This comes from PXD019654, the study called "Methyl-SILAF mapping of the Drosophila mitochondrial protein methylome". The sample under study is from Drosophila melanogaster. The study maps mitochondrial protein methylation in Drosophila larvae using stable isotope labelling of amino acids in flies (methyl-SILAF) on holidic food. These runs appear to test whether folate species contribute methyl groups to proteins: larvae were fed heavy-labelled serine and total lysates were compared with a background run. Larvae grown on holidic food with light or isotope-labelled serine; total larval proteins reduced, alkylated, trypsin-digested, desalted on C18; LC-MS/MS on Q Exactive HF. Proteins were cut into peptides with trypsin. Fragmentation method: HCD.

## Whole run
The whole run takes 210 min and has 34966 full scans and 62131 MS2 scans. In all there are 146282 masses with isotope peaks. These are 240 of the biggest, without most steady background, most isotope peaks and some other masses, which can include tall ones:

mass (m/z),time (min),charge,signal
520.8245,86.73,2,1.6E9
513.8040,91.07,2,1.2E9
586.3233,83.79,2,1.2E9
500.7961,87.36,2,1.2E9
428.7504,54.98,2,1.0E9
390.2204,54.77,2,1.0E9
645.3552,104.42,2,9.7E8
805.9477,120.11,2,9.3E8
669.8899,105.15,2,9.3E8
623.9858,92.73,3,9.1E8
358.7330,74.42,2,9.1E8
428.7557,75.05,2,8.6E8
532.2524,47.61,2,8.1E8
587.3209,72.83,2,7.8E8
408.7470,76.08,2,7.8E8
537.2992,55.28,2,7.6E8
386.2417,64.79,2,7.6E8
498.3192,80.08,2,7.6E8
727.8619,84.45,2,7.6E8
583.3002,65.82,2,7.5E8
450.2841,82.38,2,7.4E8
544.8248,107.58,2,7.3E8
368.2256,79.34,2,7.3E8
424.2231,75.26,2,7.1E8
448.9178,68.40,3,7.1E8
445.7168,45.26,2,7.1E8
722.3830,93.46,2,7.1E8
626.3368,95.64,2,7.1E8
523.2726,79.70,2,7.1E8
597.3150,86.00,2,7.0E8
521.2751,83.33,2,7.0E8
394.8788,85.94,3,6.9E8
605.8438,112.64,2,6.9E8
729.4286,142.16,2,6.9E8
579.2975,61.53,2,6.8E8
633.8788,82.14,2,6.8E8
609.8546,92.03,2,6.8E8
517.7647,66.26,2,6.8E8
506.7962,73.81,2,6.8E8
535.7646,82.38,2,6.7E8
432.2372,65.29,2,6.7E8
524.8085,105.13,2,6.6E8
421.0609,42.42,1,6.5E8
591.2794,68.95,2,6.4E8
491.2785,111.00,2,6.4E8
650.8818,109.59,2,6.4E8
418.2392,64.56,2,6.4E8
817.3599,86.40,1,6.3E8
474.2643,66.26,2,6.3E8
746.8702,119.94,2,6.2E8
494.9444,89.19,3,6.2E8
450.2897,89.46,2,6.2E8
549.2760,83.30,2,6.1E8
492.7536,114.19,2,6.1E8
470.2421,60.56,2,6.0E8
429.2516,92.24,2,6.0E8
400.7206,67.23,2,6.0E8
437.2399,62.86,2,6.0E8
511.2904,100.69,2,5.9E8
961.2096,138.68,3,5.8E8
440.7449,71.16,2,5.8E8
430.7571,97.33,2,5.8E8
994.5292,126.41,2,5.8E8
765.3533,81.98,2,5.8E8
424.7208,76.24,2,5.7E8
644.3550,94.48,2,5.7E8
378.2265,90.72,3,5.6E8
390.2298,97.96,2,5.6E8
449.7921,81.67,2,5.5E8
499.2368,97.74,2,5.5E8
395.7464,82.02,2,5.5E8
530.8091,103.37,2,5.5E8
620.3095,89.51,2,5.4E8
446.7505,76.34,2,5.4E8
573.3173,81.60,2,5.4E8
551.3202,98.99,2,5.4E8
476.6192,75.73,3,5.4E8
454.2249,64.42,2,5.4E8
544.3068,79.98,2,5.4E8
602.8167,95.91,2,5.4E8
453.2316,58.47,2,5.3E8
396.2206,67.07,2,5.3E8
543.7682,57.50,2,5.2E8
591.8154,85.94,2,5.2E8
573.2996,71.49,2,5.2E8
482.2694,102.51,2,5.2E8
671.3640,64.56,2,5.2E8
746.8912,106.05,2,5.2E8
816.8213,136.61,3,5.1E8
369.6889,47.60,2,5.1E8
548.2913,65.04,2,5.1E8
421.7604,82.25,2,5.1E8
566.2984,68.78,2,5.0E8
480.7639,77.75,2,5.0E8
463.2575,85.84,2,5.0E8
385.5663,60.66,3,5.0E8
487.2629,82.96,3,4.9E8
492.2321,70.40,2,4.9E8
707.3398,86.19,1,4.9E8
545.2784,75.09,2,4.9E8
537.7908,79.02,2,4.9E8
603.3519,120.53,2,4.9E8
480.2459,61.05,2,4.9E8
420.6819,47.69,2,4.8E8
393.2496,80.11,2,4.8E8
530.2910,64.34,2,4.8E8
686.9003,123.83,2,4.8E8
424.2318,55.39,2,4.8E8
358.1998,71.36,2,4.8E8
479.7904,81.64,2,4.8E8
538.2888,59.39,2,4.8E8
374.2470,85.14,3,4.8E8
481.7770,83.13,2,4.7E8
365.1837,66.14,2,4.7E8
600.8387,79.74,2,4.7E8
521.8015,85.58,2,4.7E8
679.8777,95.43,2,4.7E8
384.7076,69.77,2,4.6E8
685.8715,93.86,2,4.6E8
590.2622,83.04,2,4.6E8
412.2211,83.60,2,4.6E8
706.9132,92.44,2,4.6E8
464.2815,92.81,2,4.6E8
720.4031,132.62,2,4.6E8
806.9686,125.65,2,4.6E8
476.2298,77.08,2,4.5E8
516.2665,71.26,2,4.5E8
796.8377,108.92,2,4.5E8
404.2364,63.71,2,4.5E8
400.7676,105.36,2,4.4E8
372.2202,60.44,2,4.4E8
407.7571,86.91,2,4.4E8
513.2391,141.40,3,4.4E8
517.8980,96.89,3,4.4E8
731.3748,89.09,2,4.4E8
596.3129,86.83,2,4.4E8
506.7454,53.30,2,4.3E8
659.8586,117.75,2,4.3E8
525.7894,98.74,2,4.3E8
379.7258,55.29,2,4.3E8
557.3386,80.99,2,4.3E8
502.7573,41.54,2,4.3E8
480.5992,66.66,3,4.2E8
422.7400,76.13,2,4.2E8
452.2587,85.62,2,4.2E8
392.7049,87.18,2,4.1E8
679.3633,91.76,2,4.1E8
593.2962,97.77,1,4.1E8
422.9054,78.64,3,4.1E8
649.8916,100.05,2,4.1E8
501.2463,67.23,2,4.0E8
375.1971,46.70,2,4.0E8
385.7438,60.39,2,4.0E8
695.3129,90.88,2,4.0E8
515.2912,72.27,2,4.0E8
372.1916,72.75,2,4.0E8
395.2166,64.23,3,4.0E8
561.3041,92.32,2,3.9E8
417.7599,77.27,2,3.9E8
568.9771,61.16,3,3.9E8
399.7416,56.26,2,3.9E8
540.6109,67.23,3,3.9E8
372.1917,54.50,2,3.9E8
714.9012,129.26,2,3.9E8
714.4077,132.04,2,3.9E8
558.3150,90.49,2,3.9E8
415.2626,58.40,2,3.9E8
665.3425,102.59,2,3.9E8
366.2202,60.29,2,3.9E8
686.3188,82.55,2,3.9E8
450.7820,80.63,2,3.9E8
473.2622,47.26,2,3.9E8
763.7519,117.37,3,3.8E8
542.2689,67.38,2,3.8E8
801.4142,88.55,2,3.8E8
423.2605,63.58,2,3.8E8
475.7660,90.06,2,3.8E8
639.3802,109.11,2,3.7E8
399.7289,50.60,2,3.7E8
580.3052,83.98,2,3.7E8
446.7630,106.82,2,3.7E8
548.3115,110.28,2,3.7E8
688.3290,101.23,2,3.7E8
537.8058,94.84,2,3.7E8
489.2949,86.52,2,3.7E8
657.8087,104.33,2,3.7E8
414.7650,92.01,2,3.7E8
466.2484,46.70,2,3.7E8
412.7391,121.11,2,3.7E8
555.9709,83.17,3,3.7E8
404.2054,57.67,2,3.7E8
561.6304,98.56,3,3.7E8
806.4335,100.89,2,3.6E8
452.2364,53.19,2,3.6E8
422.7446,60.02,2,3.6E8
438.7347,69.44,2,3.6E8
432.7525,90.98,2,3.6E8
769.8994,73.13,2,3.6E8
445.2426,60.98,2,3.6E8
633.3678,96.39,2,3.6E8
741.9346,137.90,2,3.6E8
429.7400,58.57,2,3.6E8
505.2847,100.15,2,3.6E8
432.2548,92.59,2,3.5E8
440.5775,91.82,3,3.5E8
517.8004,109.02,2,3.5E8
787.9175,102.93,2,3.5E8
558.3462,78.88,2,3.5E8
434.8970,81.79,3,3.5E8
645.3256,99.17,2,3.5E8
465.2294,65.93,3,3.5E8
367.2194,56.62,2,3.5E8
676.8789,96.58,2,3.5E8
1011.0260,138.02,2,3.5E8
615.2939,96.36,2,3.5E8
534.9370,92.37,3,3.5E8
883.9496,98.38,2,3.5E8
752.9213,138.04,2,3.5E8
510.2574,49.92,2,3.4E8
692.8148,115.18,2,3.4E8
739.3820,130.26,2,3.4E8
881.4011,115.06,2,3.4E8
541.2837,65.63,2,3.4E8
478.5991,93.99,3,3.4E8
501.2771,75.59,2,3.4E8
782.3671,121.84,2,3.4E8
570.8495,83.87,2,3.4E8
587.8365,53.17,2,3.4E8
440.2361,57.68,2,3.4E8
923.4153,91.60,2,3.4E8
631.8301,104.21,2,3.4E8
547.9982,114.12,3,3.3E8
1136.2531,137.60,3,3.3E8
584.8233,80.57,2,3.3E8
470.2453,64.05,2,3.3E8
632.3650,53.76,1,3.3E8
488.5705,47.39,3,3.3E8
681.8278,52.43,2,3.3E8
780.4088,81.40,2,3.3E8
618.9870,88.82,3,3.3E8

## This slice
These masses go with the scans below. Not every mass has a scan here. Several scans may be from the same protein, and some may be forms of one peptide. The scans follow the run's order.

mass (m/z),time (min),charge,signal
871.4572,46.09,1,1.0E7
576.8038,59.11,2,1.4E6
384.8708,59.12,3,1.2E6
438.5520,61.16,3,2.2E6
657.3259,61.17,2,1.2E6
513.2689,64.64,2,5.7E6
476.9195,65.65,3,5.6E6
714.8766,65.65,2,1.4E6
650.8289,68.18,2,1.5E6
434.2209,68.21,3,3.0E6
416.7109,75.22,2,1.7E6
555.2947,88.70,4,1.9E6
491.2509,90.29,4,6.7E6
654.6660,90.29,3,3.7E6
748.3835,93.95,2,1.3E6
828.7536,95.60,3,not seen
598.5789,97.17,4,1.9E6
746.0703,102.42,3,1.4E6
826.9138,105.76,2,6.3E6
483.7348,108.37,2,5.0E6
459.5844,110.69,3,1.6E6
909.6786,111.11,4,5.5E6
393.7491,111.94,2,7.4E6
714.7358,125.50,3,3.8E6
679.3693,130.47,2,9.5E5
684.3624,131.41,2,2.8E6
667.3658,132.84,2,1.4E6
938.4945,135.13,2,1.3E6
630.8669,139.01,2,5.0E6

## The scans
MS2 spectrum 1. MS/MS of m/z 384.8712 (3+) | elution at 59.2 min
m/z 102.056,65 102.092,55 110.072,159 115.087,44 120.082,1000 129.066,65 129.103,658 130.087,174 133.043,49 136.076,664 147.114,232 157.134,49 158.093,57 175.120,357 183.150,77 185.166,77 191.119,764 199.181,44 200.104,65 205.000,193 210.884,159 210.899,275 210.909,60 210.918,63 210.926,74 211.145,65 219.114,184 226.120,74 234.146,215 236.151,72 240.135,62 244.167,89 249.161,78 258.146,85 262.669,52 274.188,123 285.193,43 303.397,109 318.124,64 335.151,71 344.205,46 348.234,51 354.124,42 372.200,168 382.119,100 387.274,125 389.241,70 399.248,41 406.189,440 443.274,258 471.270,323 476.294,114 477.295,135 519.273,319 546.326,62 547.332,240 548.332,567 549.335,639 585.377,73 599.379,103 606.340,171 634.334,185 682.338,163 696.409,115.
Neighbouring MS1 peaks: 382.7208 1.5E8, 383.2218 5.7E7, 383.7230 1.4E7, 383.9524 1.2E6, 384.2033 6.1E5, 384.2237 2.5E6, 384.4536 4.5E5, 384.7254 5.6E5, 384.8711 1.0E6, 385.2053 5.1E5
Explained peaks: imm. Y (136.076), y3 (406.189), y1 (175.120), b5 (471.270), y4 (519.273), a5 (443.274), b6 (634.334), a6 (606.340), b4 (372.200), y5 (682.338), GTV internal (258.146), y2 (335.151), y2-NH3 (318.124), GTV-H2O internal (240.135), y1-NH3 (158.093), imm. C(cam) (133.043), a4 (344.205)
Proposed sequence: RGGTVYLAC[Carbamidomethyl]R (confidence 0.99)
Protein: NADP-retinol dehydrogenase (CG2064-RA, C1C590)

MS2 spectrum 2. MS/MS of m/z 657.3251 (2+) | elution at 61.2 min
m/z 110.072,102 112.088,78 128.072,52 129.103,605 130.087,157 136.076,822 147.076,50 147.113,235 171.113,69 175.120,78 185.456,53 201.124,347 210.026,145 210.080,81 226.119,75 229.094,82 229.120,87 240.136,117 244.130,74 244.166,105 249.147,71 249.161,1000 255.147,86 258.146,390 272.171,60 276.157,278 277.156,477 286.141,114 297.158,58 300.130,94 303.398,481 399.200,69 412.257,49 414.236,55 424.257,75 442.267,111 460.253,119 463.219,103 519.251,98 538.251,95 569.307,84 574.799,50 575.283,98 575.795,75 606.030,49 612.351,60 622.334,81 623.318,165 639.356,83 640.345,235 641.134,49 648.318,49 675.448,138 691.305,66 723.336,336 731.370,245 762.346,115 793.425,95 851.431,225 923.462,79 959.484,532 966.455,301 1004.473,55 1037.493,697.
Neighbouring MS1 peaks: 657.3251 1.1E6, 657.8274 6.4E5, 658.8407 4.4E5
Explained peaks: a2 (249.161), imm. Y (136.076), y9 (1037.493), y1-H2O (129.103), b2 (277.156), y2-H2O (258.146), y6 (723.336), y8 (966.455), y2 (276.157), y1 (147.113), y7 (851.431), y1-NH3 (130.087), b4 (463.219), y9 2+ (519.251), y4 (538.251), b8 (923.462), y10 2+ (575.795), DK internal (244.130), precursor-H2O 2+ (648.318)
Proposed sequence: YLADKGQFDEK (confidence 0.99)
Protein: FI16621p1 (CG30005-RA, H0RNE2)

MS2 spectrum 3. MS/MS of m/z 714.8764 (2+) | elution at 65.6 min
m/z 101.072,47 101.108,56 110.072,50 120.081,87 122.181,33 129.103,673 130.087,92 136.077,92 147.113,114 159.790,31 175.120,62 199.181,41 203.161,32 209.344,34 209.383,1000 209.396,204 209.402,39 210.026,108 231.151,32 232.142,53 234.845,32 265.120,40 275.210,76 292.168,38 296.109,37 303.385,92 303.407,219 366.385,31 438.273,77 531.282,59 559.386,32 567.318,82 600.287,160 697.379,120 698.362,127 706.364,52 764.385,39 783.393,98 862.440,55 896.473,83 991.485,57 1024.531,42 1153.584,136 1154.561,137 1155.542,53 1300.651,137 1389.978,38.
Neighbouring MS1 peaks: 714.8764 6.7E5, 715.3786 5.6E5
Explained peaks: y1-H2O (129.103), y10 (1300.651), y9 (1153.584), y1 (147.113), y6 (783.393), imm. Y (136.077), y1-NH3 (130.087), imm. F (120.081), y7 (896.473), y4 (567.318), y3 (438.273), y2 (275.210), b8 (991.485), a1 (101.108), b7 (862.440), precursor-NH3 2+ (706.364), imm. Q (101.072), y8 (1024.531)
Proposed sequence: KFEQLTDEYKK (confidence 0.99)
Protein: FI16621p1 (CG30005-RA, H0RNE2)

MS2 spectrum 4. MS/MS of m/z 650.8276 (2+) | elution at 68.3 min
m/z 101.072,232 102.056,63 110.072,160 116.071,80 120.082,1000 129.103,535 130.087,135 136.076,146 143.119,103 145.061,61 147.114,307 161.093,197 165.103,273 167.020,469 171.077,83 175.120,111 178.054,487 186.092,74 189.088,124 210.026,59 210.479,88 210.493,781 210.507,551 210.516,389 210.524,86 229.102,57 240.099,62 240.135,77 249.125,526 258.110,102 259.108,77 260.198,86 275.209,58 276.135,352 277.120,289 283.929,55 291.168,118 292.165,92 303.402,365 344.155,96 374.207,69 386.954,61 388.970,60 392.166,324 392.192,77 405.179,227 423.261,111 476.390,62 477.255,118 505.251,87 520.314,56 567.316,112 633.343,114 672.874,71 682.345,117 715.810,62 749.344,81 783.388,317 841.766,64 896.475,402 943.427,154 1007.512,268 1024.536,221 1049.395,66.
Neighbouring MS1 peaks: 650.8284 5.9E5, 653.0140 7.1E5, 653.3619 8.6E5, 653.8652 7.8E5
Compared with scan 3, this peptide measures about 128.10 Da lighter. The peaks in common include that scan's y1, y2, y4, y6, y7 and y8.
Explained peaks: imm. F (120.082), y1-H2O (129.103), a2 (249.125), y7 (896.475), y6 (783.388), y1 (147.114), b2 (277.120), y8-NH3 (1007.512), imm. Q (101.072), b3 (405.179), y8 (1024.536), imm. Y (136.076), y1-NH3 (130.087), y5 (682.345), y4 (567.316), b2-H2O (259.108), imm. E (102.056), y2 (275.209)
Proposed sequence: FEQLTDEYKK (confidence 0.99)
Protein: FI16621p1 (CG30005-RA, H0RNE2)

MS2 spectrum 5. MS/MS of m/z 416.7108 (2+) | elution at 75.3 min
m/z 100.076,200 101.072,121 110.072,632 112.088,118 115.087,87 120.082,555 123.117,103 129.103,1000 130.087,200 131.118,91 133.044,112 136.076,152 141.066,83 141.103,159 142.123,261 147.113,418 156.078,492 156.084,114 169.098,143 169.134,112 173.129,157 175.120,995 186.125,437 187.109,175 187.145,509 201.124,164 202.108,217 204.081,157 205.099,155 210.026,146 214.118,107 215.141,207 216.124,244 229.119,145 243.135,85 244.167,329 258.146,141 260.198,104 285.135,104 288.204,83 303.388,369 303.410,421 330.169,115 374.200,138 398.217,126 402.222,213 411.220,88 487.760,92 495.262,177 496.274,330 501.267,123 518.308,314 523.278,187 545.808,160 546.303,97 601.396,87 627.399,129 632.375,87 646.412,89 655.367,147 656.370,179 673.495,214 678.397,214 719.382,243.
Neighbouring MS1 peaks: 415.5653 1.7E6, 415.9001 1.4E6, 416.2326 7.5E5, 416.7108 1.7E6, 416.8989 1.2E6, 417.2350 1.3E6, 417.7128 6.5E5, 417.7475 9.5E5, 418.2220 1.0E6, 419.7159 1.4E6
Explained peaks: none
Proposed sequence: not identified

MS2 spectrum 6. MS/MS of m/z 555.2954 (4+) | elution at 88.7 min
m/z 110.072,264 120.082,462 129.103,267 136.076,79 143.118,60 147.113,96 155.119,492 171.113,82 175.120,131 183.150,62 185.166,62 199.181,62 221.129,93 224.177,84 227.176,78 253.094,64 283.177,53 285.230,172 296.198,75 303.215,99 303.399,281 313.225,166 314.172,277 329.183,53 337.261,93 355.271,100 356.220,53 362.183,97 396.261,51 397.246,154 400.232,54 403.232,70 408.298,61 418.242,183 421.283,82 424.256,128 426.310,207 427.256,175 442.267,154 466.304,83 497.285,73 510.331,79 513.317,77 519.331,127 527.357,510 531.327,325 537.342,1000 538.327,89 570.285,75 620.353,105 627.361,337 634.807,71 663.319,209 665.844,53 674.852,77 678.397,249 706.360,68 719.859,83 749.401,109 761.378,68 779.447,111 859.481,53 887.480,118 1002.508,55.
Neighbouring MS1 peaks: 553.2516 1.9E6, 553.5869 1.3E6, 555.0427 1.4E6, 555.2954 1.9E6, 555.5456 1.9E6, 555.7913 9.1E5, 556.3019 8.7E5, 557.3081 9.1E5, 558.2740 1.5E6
Explained peaks: imm. F (120.082), b6 (627.361), y4 (531.327), y1-H2O (129.103), imm. H (110.072), y5 (678.397), b12 2+ (663.319), y3 (418.242), b8 (887.480), y6 (779.447), y2 (303.215), y1 (147.113), b13 2+ (719.859), imm. Y (136.076), b5 (513.317), b10 2+ (570.285), b11 2+ (634.807), b14-H2O 2+ (761.378), y3-H2O (400.232), a8 (859.481), y11 2+ (665.844)
Proposed sequence: VRVSANPYHDEGLTFIDRK selected as M+1 (confidence 0.99)
Protein: FI16621p1 (CG30005-RA, H0RNE2)

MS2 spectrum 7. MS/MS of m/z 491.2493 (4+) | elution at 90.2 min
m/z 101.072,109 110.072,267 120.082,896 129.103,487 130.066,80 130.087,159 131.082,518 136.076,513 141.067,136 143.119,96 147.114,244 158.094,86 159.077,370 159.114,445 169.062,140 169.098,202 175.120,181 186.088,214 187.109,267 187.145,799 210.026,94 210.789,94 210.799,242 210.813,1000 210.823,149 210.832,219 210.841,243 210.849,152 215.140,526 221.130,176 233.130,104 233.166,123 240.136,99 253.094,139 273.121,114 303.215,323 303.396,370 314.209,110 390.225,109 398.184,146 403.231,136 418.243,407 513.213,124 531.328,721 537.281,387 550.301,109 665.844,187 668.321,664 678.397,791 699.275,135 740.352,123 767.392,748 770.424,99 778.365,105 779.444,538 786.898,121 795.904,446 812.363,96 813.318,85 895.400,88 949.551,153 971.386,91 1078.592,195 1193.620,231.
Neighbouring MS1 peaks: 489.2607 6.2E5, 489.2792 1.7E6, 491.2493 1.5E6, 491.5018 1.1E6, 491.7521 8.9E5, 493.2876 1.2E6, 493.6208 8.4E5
Explained peaks: imm. F (120.082), LT-CO internal (187.145), y5 (678.397), y4 (531.328), y6 (779.444), LT internal (215.140), SA-CO internal (131.082), imm. Y (136.076), y1-H2O (129.103), y13 2+ (795.904), a2 (159.114), y3 (418.243), SA internal (159.077), y2 (303.215), imm. H (110.072), b2 (187.109), y1 (147.114), y10 (1193.620), AN internal (186.088), b2-H2O (169.098), y9 (1078.592), y11 2+ (665.844), y1-NH3 (130.087), y8 (949.551), PYH internal (398.184), HD internal (253.094), SA-H2O internal (141.067), PYHDEG internal (699.275), PYHD internal (513.213), y13-H2O 2+ (786.898), SAN internal (273.121), y6 2+ (390.225), b3-H2O (240.136), AN-CO internal (158.094)
Proposed sequence: VSANPYHDEGLTFIDRK (confidence 0.99)
Protein: FI16621p1 (CG30005-RA, H0RNE2)

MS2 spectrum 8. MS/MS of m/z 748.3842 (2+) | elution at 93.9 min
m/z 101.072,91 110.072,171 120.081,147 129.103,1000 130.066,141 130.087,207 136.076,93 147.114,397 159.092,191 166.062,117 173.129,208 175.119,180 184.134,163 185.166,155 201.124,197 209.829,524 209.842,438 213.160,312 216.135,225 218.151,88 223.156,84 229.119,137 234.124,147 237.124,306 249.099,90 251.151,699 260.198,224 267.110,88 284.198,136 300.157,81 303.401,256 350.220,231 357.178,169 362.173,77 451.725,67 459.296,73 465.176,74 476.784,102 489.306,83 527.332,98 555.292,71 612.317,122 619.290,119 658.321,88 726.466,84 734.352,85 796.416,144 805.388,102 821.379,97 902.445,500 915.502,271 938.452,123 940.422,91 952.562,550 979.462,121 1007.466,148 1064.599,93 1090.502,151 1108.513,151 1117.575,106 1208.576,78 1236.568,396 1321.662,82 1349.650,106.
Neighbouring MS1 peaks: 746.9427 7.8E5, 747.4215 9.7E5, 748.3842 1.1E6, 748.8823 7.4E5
Explained peaks: y1-H2O (129.103), y1 (147.114), b10 (1236.568), y2 (260.198), a2 (173.129), y1-NH3 (130.087), b2 (201.124), imm. W (159.092), b9 (1108.513), b9-H2O (1090.502), b8 (1007.466), a8 (979.462), b11 (1349.650), b7 (821.379), imm. Y (136.076), imm. Q (101.072), b6 (658.321), y4 (489.306), a11 (1321.662), LAD internal (300.157), a10 (1208.576), DYW internal (465.176), y8 2+ (555.292)
Proposed sequence: SLADRDYWTQIK (confidence 0.99)
Protein: Presenilins-associated rhomboid-like protein, mitochondrial (rho-7, A1Z8R8)

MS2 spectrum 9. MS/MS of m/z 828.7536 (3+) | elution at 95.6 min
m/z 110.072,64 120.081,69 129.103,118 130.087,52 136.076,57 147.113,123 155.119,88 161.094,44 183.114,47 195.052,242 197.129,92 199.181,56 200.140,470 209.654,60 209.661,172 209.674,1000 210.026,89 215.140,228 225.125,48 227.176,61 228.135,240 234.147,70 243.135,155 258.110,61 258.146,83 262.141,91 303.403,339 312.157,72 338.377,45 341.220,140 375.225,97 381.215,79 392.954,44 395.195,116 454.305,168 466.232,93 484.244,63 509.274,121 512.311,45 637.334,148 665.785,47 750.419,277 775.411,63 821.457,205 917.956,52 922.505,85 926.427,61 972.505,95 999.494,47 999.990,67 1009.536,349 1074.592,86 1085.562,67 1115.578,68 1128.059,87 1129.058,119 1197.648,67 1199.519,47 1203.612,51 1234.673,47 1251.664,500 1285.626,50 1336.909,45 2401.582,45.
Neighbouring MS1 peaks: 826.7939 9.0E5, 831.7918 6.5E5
Explained peaks: a2 (200.140), b2 (228.135), y1 (147.113), y1-H2O (129.103), y10 (972.505), y2 (262.141), y21 2+ (1128.059), imm. F (120.081), y12 (1197.648), y18 2+ 13C (999.990), imm. Y (136.076), y1-NH3 (130.087), y17 2+ (917.956), y18 2+ (999.494)
Proposed sequence: NISGLYFSDC[Carbamidomethyl]KPKPVASGALDDK selected as M+2 (confidence 0.90)
Protein: NADP-retinol dehydrogenase (CG2064-RA, C1C590)

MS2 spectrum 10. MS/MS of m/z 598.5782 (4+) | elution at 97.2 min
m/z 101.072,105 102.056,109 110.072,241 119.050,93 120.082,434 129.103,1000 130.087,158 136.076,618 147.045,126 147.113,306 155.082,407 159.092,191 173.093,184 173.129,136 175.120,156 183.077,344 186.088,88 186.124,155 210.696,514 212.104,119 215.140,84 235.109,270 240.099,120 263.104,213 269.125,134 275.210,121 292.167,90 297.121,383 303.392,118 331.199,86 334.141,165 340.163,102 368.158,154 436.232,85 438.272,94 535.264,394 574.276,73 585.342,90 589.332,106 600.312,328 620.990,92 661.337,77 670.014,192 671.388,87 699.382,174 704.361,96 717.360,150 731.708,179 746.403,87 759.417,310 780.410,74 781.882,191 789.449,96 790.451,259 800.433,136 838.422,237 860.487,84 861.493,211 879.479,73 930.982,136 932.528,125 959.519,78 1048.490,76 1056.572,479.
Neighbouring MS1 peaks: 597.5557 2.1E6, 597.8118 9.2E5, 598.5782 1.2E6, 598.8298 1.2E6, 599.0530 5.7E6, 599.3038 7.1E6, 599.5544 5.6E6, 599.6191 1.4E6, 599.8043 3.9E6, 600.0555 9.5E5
Explained peaks: y10 (1056.572), b6 (600.312), imm. H (110.072), b7 (699.382), y1 (175.120), b8 (800.433), imm. E (102.056), y5 (589.332), y6 (704.361), y14 2+ (746.403), a7 (671.388), y9 (959.519)
Proposed sequence: RLEGSGVTVNALHPGVVDTELAR selected as M+1 (confidence 0.90)
Protein: NADP-retinol dehydrogenase (CG2064-RA, C1C590)

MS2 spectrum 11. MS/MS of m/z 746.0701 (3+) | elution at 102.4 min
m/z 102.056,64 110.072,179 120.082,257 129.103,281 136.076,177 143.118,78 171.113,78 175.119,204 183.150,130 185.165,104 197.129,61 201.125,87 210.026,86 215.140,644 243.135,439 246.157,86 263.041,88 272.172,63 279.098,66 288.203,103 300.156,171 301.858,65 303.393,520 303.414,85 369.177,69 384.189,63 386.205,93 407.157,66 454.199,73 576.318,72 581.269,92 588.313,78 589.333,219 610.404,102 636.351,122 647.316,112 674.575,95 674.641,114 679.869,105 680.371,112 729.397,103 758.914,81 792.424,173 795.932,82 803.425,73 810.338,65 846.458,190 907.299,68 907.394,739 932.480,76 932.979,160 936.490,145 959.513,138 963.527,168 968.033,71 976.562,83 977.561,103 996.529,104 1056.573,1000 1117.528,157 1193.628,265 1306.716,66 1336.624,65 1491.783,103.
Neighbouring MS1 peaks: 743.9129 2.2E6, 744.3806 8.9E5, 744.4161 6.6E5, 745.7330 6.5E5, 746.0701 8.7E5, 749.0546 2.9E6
Explained peaks: y10 (1056.573), a2 (215.140), b2 (243.135), y11 (1193.628), y5 (589.333), y1 (175.119), y16 2+ (846.458), imm. H (110.072), b3 (300.156), y9 (959.513), y13-H2O 2+ (680.371), y20 2+ (996.529), y14 (1491.783), TVNA internal (386.205), VT internal (201.125), y2 (246.157), y15 2+ (795.932), y11-H2O 2+ (588.313), y7 (803.425), y19 2+ (968.033), b4-H2O (369.177), y12 (1306.716), imm. E (102.056)
Proposed sequence: LEGSGVTVNALHPGVVDTELAR selected as M+2 (confidence 0.99)
Protein: NADP-retinol dehydrogenase (CG2064-RA, C1C590)

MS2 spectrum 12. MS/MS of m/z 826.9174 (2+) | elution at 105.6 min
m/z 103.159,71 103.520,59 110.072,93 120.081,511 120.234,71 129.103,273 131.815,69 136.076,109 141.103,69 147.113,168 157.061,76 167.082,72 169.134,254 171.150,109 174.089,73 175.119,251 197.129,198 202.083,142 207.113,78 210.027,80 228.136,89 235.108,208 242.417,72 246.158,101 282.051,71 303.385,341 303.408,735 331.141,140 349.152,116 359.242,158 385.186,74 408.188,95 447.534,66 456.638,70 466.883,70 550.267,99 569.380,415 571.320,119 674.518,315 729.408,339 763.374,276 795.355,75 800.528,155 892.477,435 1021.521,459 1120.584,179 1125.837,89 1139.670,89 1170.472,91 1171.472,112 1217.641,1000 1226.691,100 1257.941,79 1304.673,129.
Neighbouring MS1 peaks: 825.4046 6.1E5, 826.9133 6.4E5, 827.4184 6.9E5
Explained peaks: y10 (1217.641), imm. F (120.081), y8 (1021.521), y7 (892.477), y5 (569.380), y6 (729.408), PV-CO internal (169.134), y1 (175.119), b2 (235.108), PV internal (197.129), y9 (1120.584), y3 (359.242), SN internal (202.083), b3-H2O (331.141), y11 (1304.673), b3 (349.152), imm. Y (136.076), a2 (207.113), SN-CO internal (174.089)
Proposed sequence: FSNSPVEYC[Carbamidomethyl]PIALR (confidence 0.90)
Protein: FI16621p1 (CG30005-RA, H0RNE2)

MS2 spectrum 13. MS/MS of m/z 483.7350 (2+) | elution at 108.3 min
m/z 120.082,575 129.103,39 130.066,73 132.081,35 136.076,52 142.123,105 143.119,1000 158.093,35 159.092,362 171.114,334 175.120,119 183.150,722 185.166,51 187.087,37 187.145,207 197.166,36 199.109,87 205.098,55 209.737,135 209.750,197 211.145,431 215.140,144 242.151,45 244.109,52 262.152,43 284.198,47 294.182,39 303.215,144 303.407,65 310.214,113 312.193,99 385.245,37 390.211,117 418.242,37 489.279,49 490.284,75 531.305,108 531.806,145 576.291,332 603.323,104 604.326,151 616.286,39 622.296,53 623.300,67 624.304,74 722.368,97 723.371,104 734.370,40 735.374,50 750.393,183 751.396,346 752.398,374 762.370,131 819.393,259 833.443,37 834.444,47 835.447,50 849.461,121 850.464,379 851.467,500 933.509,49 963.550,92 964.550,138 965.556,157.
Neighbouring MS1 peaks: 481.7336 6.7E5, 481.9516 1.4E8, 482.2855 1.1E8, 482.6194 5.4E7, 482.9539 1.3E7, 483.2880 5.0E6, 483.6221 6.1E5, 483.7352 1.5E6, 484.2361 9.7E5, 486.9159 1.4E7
Explained peaks: imm. F (120.082), imm. W (159.092), y4 (576.291), y6 (819.393), y5 (762.370), y1 (175.120), y3 (390.211), b2 (205.098), y2 (262.152), b2-H2O (187.087), y1-NH3 (158.093)
Proposed sequence: FGWWQSR (confidence 0.99)
Protein: Presenilins-associated rhomboid-like protein, mitochondrial (rho-7, A1Z8R8)

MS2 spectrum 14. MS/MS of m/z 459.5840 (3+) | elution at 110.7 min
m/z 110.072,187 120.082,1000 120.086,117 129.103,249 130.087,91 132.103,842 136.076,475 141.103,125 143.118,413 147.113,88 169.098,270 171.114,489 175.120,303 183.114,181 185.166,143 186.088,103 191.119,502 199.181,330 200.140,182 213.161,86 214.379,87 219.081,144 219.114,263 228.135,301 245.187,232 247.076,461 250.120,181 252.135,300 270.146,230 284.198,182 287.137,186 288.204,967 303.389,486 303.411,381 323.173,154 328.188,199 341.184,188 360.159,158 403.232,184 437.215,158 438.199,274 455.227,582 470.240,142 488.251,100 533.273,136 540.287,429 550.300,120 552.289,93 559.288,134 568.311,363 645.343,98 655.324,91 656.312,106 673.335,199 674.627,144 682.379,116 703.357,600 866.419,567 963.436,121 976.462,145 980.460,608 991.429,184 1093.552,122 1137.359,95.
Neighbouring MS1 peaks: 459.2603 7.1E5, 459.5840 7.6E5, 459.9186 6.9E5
Explained peaks: y2 (288.204), y7 (980.460), y5 (703.357), y6 (866.419), b2 (171.114), imm. Y (136.076), y4 (540.287), a2 (143.118), y1 (175.120), imm. H (110.072), y3 (403.232), b3 (284.198), y8 (1093.552), y7-NH3 (963.436)
Proposed sequence: IGLLNYYHDLR (confidence 0.99)
Protein: Presenilins-associated rhomboid-like protein, mitochondrial (rho-7, A1Z8R8)

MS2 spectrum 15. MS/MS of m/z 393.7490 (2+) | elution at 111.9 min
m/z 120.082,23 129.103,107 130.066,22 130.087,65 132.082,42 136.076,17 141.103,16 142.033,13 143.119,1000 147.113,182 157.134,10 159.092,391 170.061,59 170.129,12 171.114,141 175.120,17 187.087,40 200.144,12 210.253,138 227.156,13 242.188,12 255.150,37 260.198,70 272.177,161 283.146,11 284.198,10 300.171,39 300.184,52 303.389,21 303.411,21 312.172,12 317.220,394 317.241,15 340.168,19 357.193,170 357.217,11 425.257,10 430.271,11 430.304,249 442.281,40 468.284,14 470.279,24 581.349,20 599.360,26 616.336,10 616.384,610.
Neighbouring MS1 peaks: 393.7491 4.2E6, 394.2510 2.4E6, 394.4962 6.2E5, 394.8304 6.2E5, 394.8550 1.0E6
Explained peaks: a2 (143.119), y5 (616.384), y3 (317.220), imm. W (159.092), y4 (430.304), y1 (147.113), b3 (357.193), LW-CO internal (272.177), b2 (171.114), y1-H2O (129.103), y2 (260.198), y1-NH3 (130.087), y5-NH3 2+ (300.184), a4 (442.281), LW internal (300.171), y5-NH3 (599.360), b4 (470.279), y2-H2O (242.188), IGL internal (284.198)
Proposed sequence: GLWIGLK (confidence 0.98)
Protein: FI16621p1 (CG30005-RA, H0RNE2)

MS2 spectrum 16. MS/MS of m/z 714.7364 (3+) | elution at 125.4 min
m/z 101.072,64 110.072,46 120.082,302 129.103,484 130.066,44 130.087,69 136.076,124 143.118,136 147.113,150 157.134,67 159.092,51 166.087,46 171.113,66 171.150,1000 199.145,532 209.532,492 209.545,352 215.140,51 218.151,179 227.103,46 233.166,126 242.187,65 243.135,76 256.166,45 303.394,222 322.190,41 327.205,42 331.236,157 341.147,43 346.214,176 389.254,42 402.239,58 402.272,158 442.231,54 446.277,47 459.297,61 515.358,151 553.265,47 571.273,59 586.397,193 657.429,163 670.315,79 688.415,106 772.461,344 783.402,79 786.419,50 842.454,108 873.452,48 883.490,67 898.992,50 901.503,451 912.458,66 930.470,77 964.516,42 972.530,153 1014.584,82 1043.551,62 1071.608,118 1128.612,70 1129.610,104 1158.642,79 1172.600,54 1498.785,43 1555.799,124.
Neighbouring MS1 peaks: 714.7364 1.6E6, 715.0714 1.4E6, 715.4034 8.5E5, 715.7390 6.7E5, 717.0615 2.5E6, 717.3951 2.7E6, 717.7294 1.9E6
Explained peaks: a2 (171.150), b2 (199.145), y1-H2O (129.103), y9 (901.503), y8 (772.461), imm. F (120.082), y6 (586.397), y2 (218.151), b3 (346.214), y7 (657.429), y4 (402.272), y3 (331.236), y19 2+ (972.530), y5 (515.358), y1 (147.113), GL-CO internal (143.118), y16 (1555.799), y11 (1071.608), y17 2+ (842.454), y10 (1014.584), y12 (1158.642), LE internal (243.135), b11 (1128.612), y1-NH3 (130.087), y9-H2O (883.490), GL internal (171.113), IK internal (242.187), b4 (459.297), LE-CO internal (215.140), y18 2+ (898.992), FIKG internal (446.277), PE internal (227.103), AAL internal (256.166), PEN internal (341.147), y15 (1498.785), AALA internal (327.205), FIK internal (389.254)
Proposed sequence: VVFIKGPENSGLEDAALALAK (confidence 0.99)
Protein: TweedleK (TwdlK, Q9VBD7)

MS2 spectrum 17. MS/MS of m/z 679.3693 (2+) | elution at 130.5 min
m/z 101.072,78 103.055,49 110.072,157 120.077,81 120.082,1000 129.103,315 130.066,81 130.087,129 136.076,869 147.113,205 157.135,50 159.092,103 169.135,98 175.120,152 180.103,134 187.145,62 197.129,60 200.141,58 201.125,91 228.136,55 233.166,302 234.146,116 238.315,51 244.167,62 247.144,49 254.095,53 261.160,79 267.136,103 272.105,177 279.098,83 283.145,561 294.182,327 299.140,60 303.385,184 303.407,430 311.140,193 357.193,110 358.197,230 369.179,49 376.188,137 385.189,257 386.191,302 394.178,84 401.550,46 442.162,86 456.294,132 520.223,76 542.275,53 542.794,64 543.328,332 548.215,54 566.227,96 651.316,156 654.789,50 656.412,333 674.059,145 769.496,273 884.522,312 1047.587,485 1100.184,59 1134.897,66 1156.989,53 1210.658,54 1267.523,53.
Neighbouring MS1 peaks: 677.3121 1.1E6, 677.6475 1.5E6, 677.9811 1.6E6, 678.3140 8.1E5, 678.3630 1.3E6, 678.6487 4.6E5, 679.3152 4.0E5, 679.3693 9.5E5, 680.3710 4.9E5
Explained peaks: imm. F (120.082), imm. Y (136.076), a2 (283.145), y9 (1047.587), y6 (656.412), y5 (543.328), y8 (884.522), y7 (769.496), b2 (311.140), y1 (175.120), y4 (456.294), LS internal (201.125), YYD internal (442.162), YD internal (279.098), y10 (1210.658)
Proposed sequence: FYYDLLSPIAR (confidence 0.90)
Protein: FI16621p1 (CG30005-RA, H0RNE2)

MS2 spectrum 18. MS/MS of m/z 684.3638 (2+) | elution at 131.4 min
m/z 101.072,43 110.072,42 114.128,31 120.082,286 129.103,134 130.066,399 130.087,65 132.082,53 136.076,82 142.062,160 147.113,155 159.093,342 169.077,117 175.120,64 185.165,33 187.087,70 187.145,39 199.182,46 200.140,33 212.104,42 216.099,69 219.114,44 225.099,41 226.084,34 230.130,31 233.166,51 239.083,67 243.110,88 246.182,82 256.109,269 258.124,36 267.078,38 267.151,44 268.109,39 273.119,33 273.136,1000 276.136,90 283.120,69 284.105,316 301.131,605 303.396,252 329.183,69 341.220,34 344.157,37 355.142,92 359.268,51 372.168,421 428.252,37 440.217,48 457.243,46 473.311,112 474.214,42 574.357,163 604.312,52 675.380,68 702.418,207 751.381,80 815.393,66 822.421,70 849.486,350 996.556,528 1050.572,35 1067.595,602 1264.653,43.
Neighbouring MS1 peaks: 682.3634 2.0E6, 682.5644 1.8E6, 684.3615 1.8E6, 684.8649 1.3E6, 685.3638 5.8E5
Explained peaks: a2 (273.136), b2 (301.131), y9 (1067.595), y8 (996.556), b3 (372.168), y7 (849.486), imm. W (159.093), b2-NH3 (284.105), imm. F (120.082), y6 (702.418), y5 (574.357), y1 (147.113), y1-H2O (129.103), y4 (473.311), b3-NH3 (355.142), FQ internal (276.136), y2 (246.182), b2-H2O (283.120), TNL internal (329.183), TN internal (216.099), y1-NH3 (130.087), y3 (359.268), QTNL internal (457.243), AF internal (219.114), imm. Q (101.072), QTN internal (344.157), TNLV internal (428.252), WA internal (258.124), y9-NH3 (1050.572), WA-CO internal (230.130)
Proposed sequence: NWAFFQTNLVK (confidence 0.99)
Protein: NADP-retinol dehydrogenase (CG2064-RA, C1C590)

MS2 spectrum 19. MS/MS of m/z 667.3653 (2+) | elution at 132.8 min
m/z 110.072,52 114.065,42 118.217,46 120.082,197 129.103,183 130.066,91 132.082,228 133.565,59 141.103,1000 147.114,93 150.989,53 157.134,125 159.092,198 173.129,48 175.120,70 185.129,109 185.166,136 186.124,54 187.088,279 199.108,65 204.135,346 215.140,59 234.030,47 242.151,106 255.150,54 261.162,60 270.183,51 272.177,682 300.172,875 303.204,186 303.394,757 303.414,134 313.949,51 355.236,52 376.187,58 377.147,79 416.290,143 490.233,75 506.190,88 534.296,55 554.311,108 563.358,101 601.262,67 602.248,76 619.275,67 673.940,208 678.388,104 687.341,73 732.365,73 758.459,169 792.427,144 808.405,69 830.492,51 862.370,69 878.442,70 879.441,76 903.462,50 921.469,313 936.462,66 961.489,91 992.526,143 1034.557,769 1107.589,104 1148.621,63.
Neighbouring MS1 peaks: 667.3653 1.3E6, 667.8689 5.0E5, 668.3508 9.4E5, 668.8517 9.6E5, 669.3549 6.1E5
Explained peaks: b2 (300.172), y9 (1034.557), a2 (272.177), y2 (204.135), y8 (921.469), imm. W (159.092), imm. F (120.082), y3 (303.204), y1-H2O (129.103), y7 (792.427), y4 (416.290), y6 (678.388), y5 (563.358), y1 (147.114), ENDF internal (506.190), NDF internal (377.147), NDFL internal (490.233), FL internal (261.162), DFL internal (376.187), y2-H2O (186.124), LVG internal (270.183), y8-H2O (903.462)
Proposed sequence: LWLENDFLVGK (confidence 0.99)
Protein: FI16621p1 (CG30005-RA, H0RNE2)

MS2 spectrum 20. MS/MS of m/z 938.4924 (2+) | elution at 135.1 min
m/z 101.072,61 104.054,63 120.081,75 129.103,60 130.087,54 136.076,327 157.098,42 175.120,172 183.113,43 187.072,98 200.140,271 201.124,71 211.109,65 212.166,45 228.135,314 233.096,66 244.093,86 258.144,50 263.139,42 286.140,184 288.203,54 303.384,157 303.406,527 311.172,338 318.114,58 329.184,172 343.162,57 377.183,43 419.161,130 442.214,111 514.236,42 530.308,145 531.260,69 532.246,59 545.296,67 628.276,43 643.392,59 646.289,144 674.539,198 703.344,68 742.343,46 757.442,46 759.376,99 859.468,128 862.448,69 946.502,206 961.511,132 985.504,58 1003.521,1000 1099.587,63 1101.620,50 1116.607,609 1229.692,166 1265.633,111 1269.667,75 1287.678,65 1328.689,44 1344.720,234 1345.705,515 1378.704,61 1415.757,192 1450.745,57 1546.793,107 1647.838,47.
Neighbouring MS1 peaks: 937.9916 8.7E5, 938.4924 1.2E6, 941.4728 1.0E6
Explained peaks: y9 (1003.521), y10 (1116.607), b3-H2O (311.172), b2 (228.135), a2 (200.140), y12 (1344.720), y8 (946.502), y13 (1415.757), y1 (175.120), b3 (329.184), y11 (1229.692), y4 (530.308), b6 (646.289), TMAD internal (419.161), y7 (859.468), b4-H2O (442.214), y14 (1546.793), b7 (759.376), AD internal (187.072), b5 (531.260), TM internal (233.096), b2-NH3 (211.109), y10-NH3 (1099.587), imm. M (104.054), imm. Q (101.072), y5 (643.392), MAD internal (318.114), y9-H2O (985.504), y2 (288.203), LGS internal (258.144), y15 (1647.838), b7-NH3 (742.343), b6-H2O (628.276), b5-NH3 (514.236)
Proposed sequence: NLTMADILGSSEINQLR selected as M+1 (confidence 0.99)
Protein: FI16621p1 (CG30005-RA, H0RNE2)

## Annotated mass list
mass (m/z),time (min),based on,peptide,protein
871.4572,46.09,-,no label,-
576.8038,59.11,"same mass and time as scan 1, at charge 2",RGGTVYLAC[Carbamidomethyl]R,NADP-retinol dehydrogenase (C1C590)
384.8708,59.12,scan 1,RGGTVYLAC[Carbamidomethyl]R,NADP-retinol dehydrogenase (C1C590)
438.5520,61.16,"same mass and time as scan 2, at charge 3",YLADKGQFDEK,FI16621p1 (H0RNE2)
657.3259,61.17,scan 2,YLADKGQFDEK,FI16621p1 (H0RNE2)
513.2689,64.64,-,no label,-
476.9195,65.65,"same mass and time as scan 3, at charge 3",KFEQLTDEYKK,FI16621p1 (H0RNE2)
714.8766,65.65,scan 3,KFEQLTDEYKK,FI16621p1 (H0RNE2)
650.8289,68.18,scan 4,FEQLTDEYKK,FI16621p1 (H0RNE2)
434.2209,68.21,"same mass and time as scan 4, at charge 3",FEQLTDEYKK,FI16621p1 (H0RNE2)
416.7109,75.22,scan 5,no label,-
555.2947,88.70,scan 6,VRVSANPYHDEGLTFIDRK selected as M+1,FI16621p1 (H0RNE2)
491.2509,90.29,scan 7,VSANPYHDEGLTFIDRK,FI16621p1 (H0RNE2)
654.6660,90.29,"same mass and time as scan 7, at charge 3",VSANPYHDEGLTFIDRK,FI16621p1 (H0RNE2)
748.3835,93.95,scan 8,SLADRDYWTQIK,rho-7
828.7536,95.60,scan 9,NISGLYFSDC[Carbamidomethyl]KPKPVASGALDDK selected as M+2,NADP-retinol dehydrogenase (C1C590)
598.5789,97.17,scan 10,RLEGSGVTVNALHPGVVDTELAR selected as M+1,NADP-retinol dehydrogenase (C1C590)
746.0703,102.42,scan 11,LEGSGVTVNALHPGVVDTELAR selected as M+2,NADP-retinol dehydrogenase (C1C590)
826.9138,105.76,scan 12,FSNSPVEYC[Carbamidomethyl]PIALR,FI16621p1 (H0RNE2)
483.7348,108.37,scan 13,FGWWQSR,rho-7
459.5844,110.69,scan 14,IGLLNYYHDLR,rho-7
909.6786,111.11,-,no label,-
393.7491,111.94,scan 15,GLWIGLK,FI16621p1 (H0RNE2)
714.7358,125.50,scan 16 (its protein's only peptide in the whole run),VVFIKGPENSGLEDAALALAK,TwdlK (rests on one peptide)
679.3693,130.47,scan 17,FYYDLLSPIAR,FI16621p1 (H0RNE2)
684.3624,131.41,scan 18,NWAFFQTNLVK,NADP-retinol dehydrogenase (C1C590)
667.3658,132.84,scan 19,LWLENDFLVGK,FI16621p1 (H0RNE2)
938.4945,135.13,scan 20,NLTMADILGSSEINQLR selected as M+1,FI16621p1 (H0RNE2)
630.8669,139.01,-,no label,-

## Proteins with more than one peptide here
- Scans 1, 9, 10, 11 and 18: 5 peptides of NADP-retinol dehydrogenase (CG2064-RA, C1C590). These scans cover residues 85-94, 240-273 and 305-327 of its 349 residues.
- Scans 2, 3, 4, 6, 7, 12, 15, 17, 19 and 20: 10 peptides of FI16621p1 (CG30005-RA, H0RNE2). These scans cover residues 26-68, 94-104, 172-199 and 220-238 of its 247 residues.
- Scans 8, 13 and 14: 3 peptides of Presenilins-associated rhomboid-like protein, mitochondrial (rho-7, A1Z8R8). These scans cover residues 113-131 and 336-346 of its 351 residues.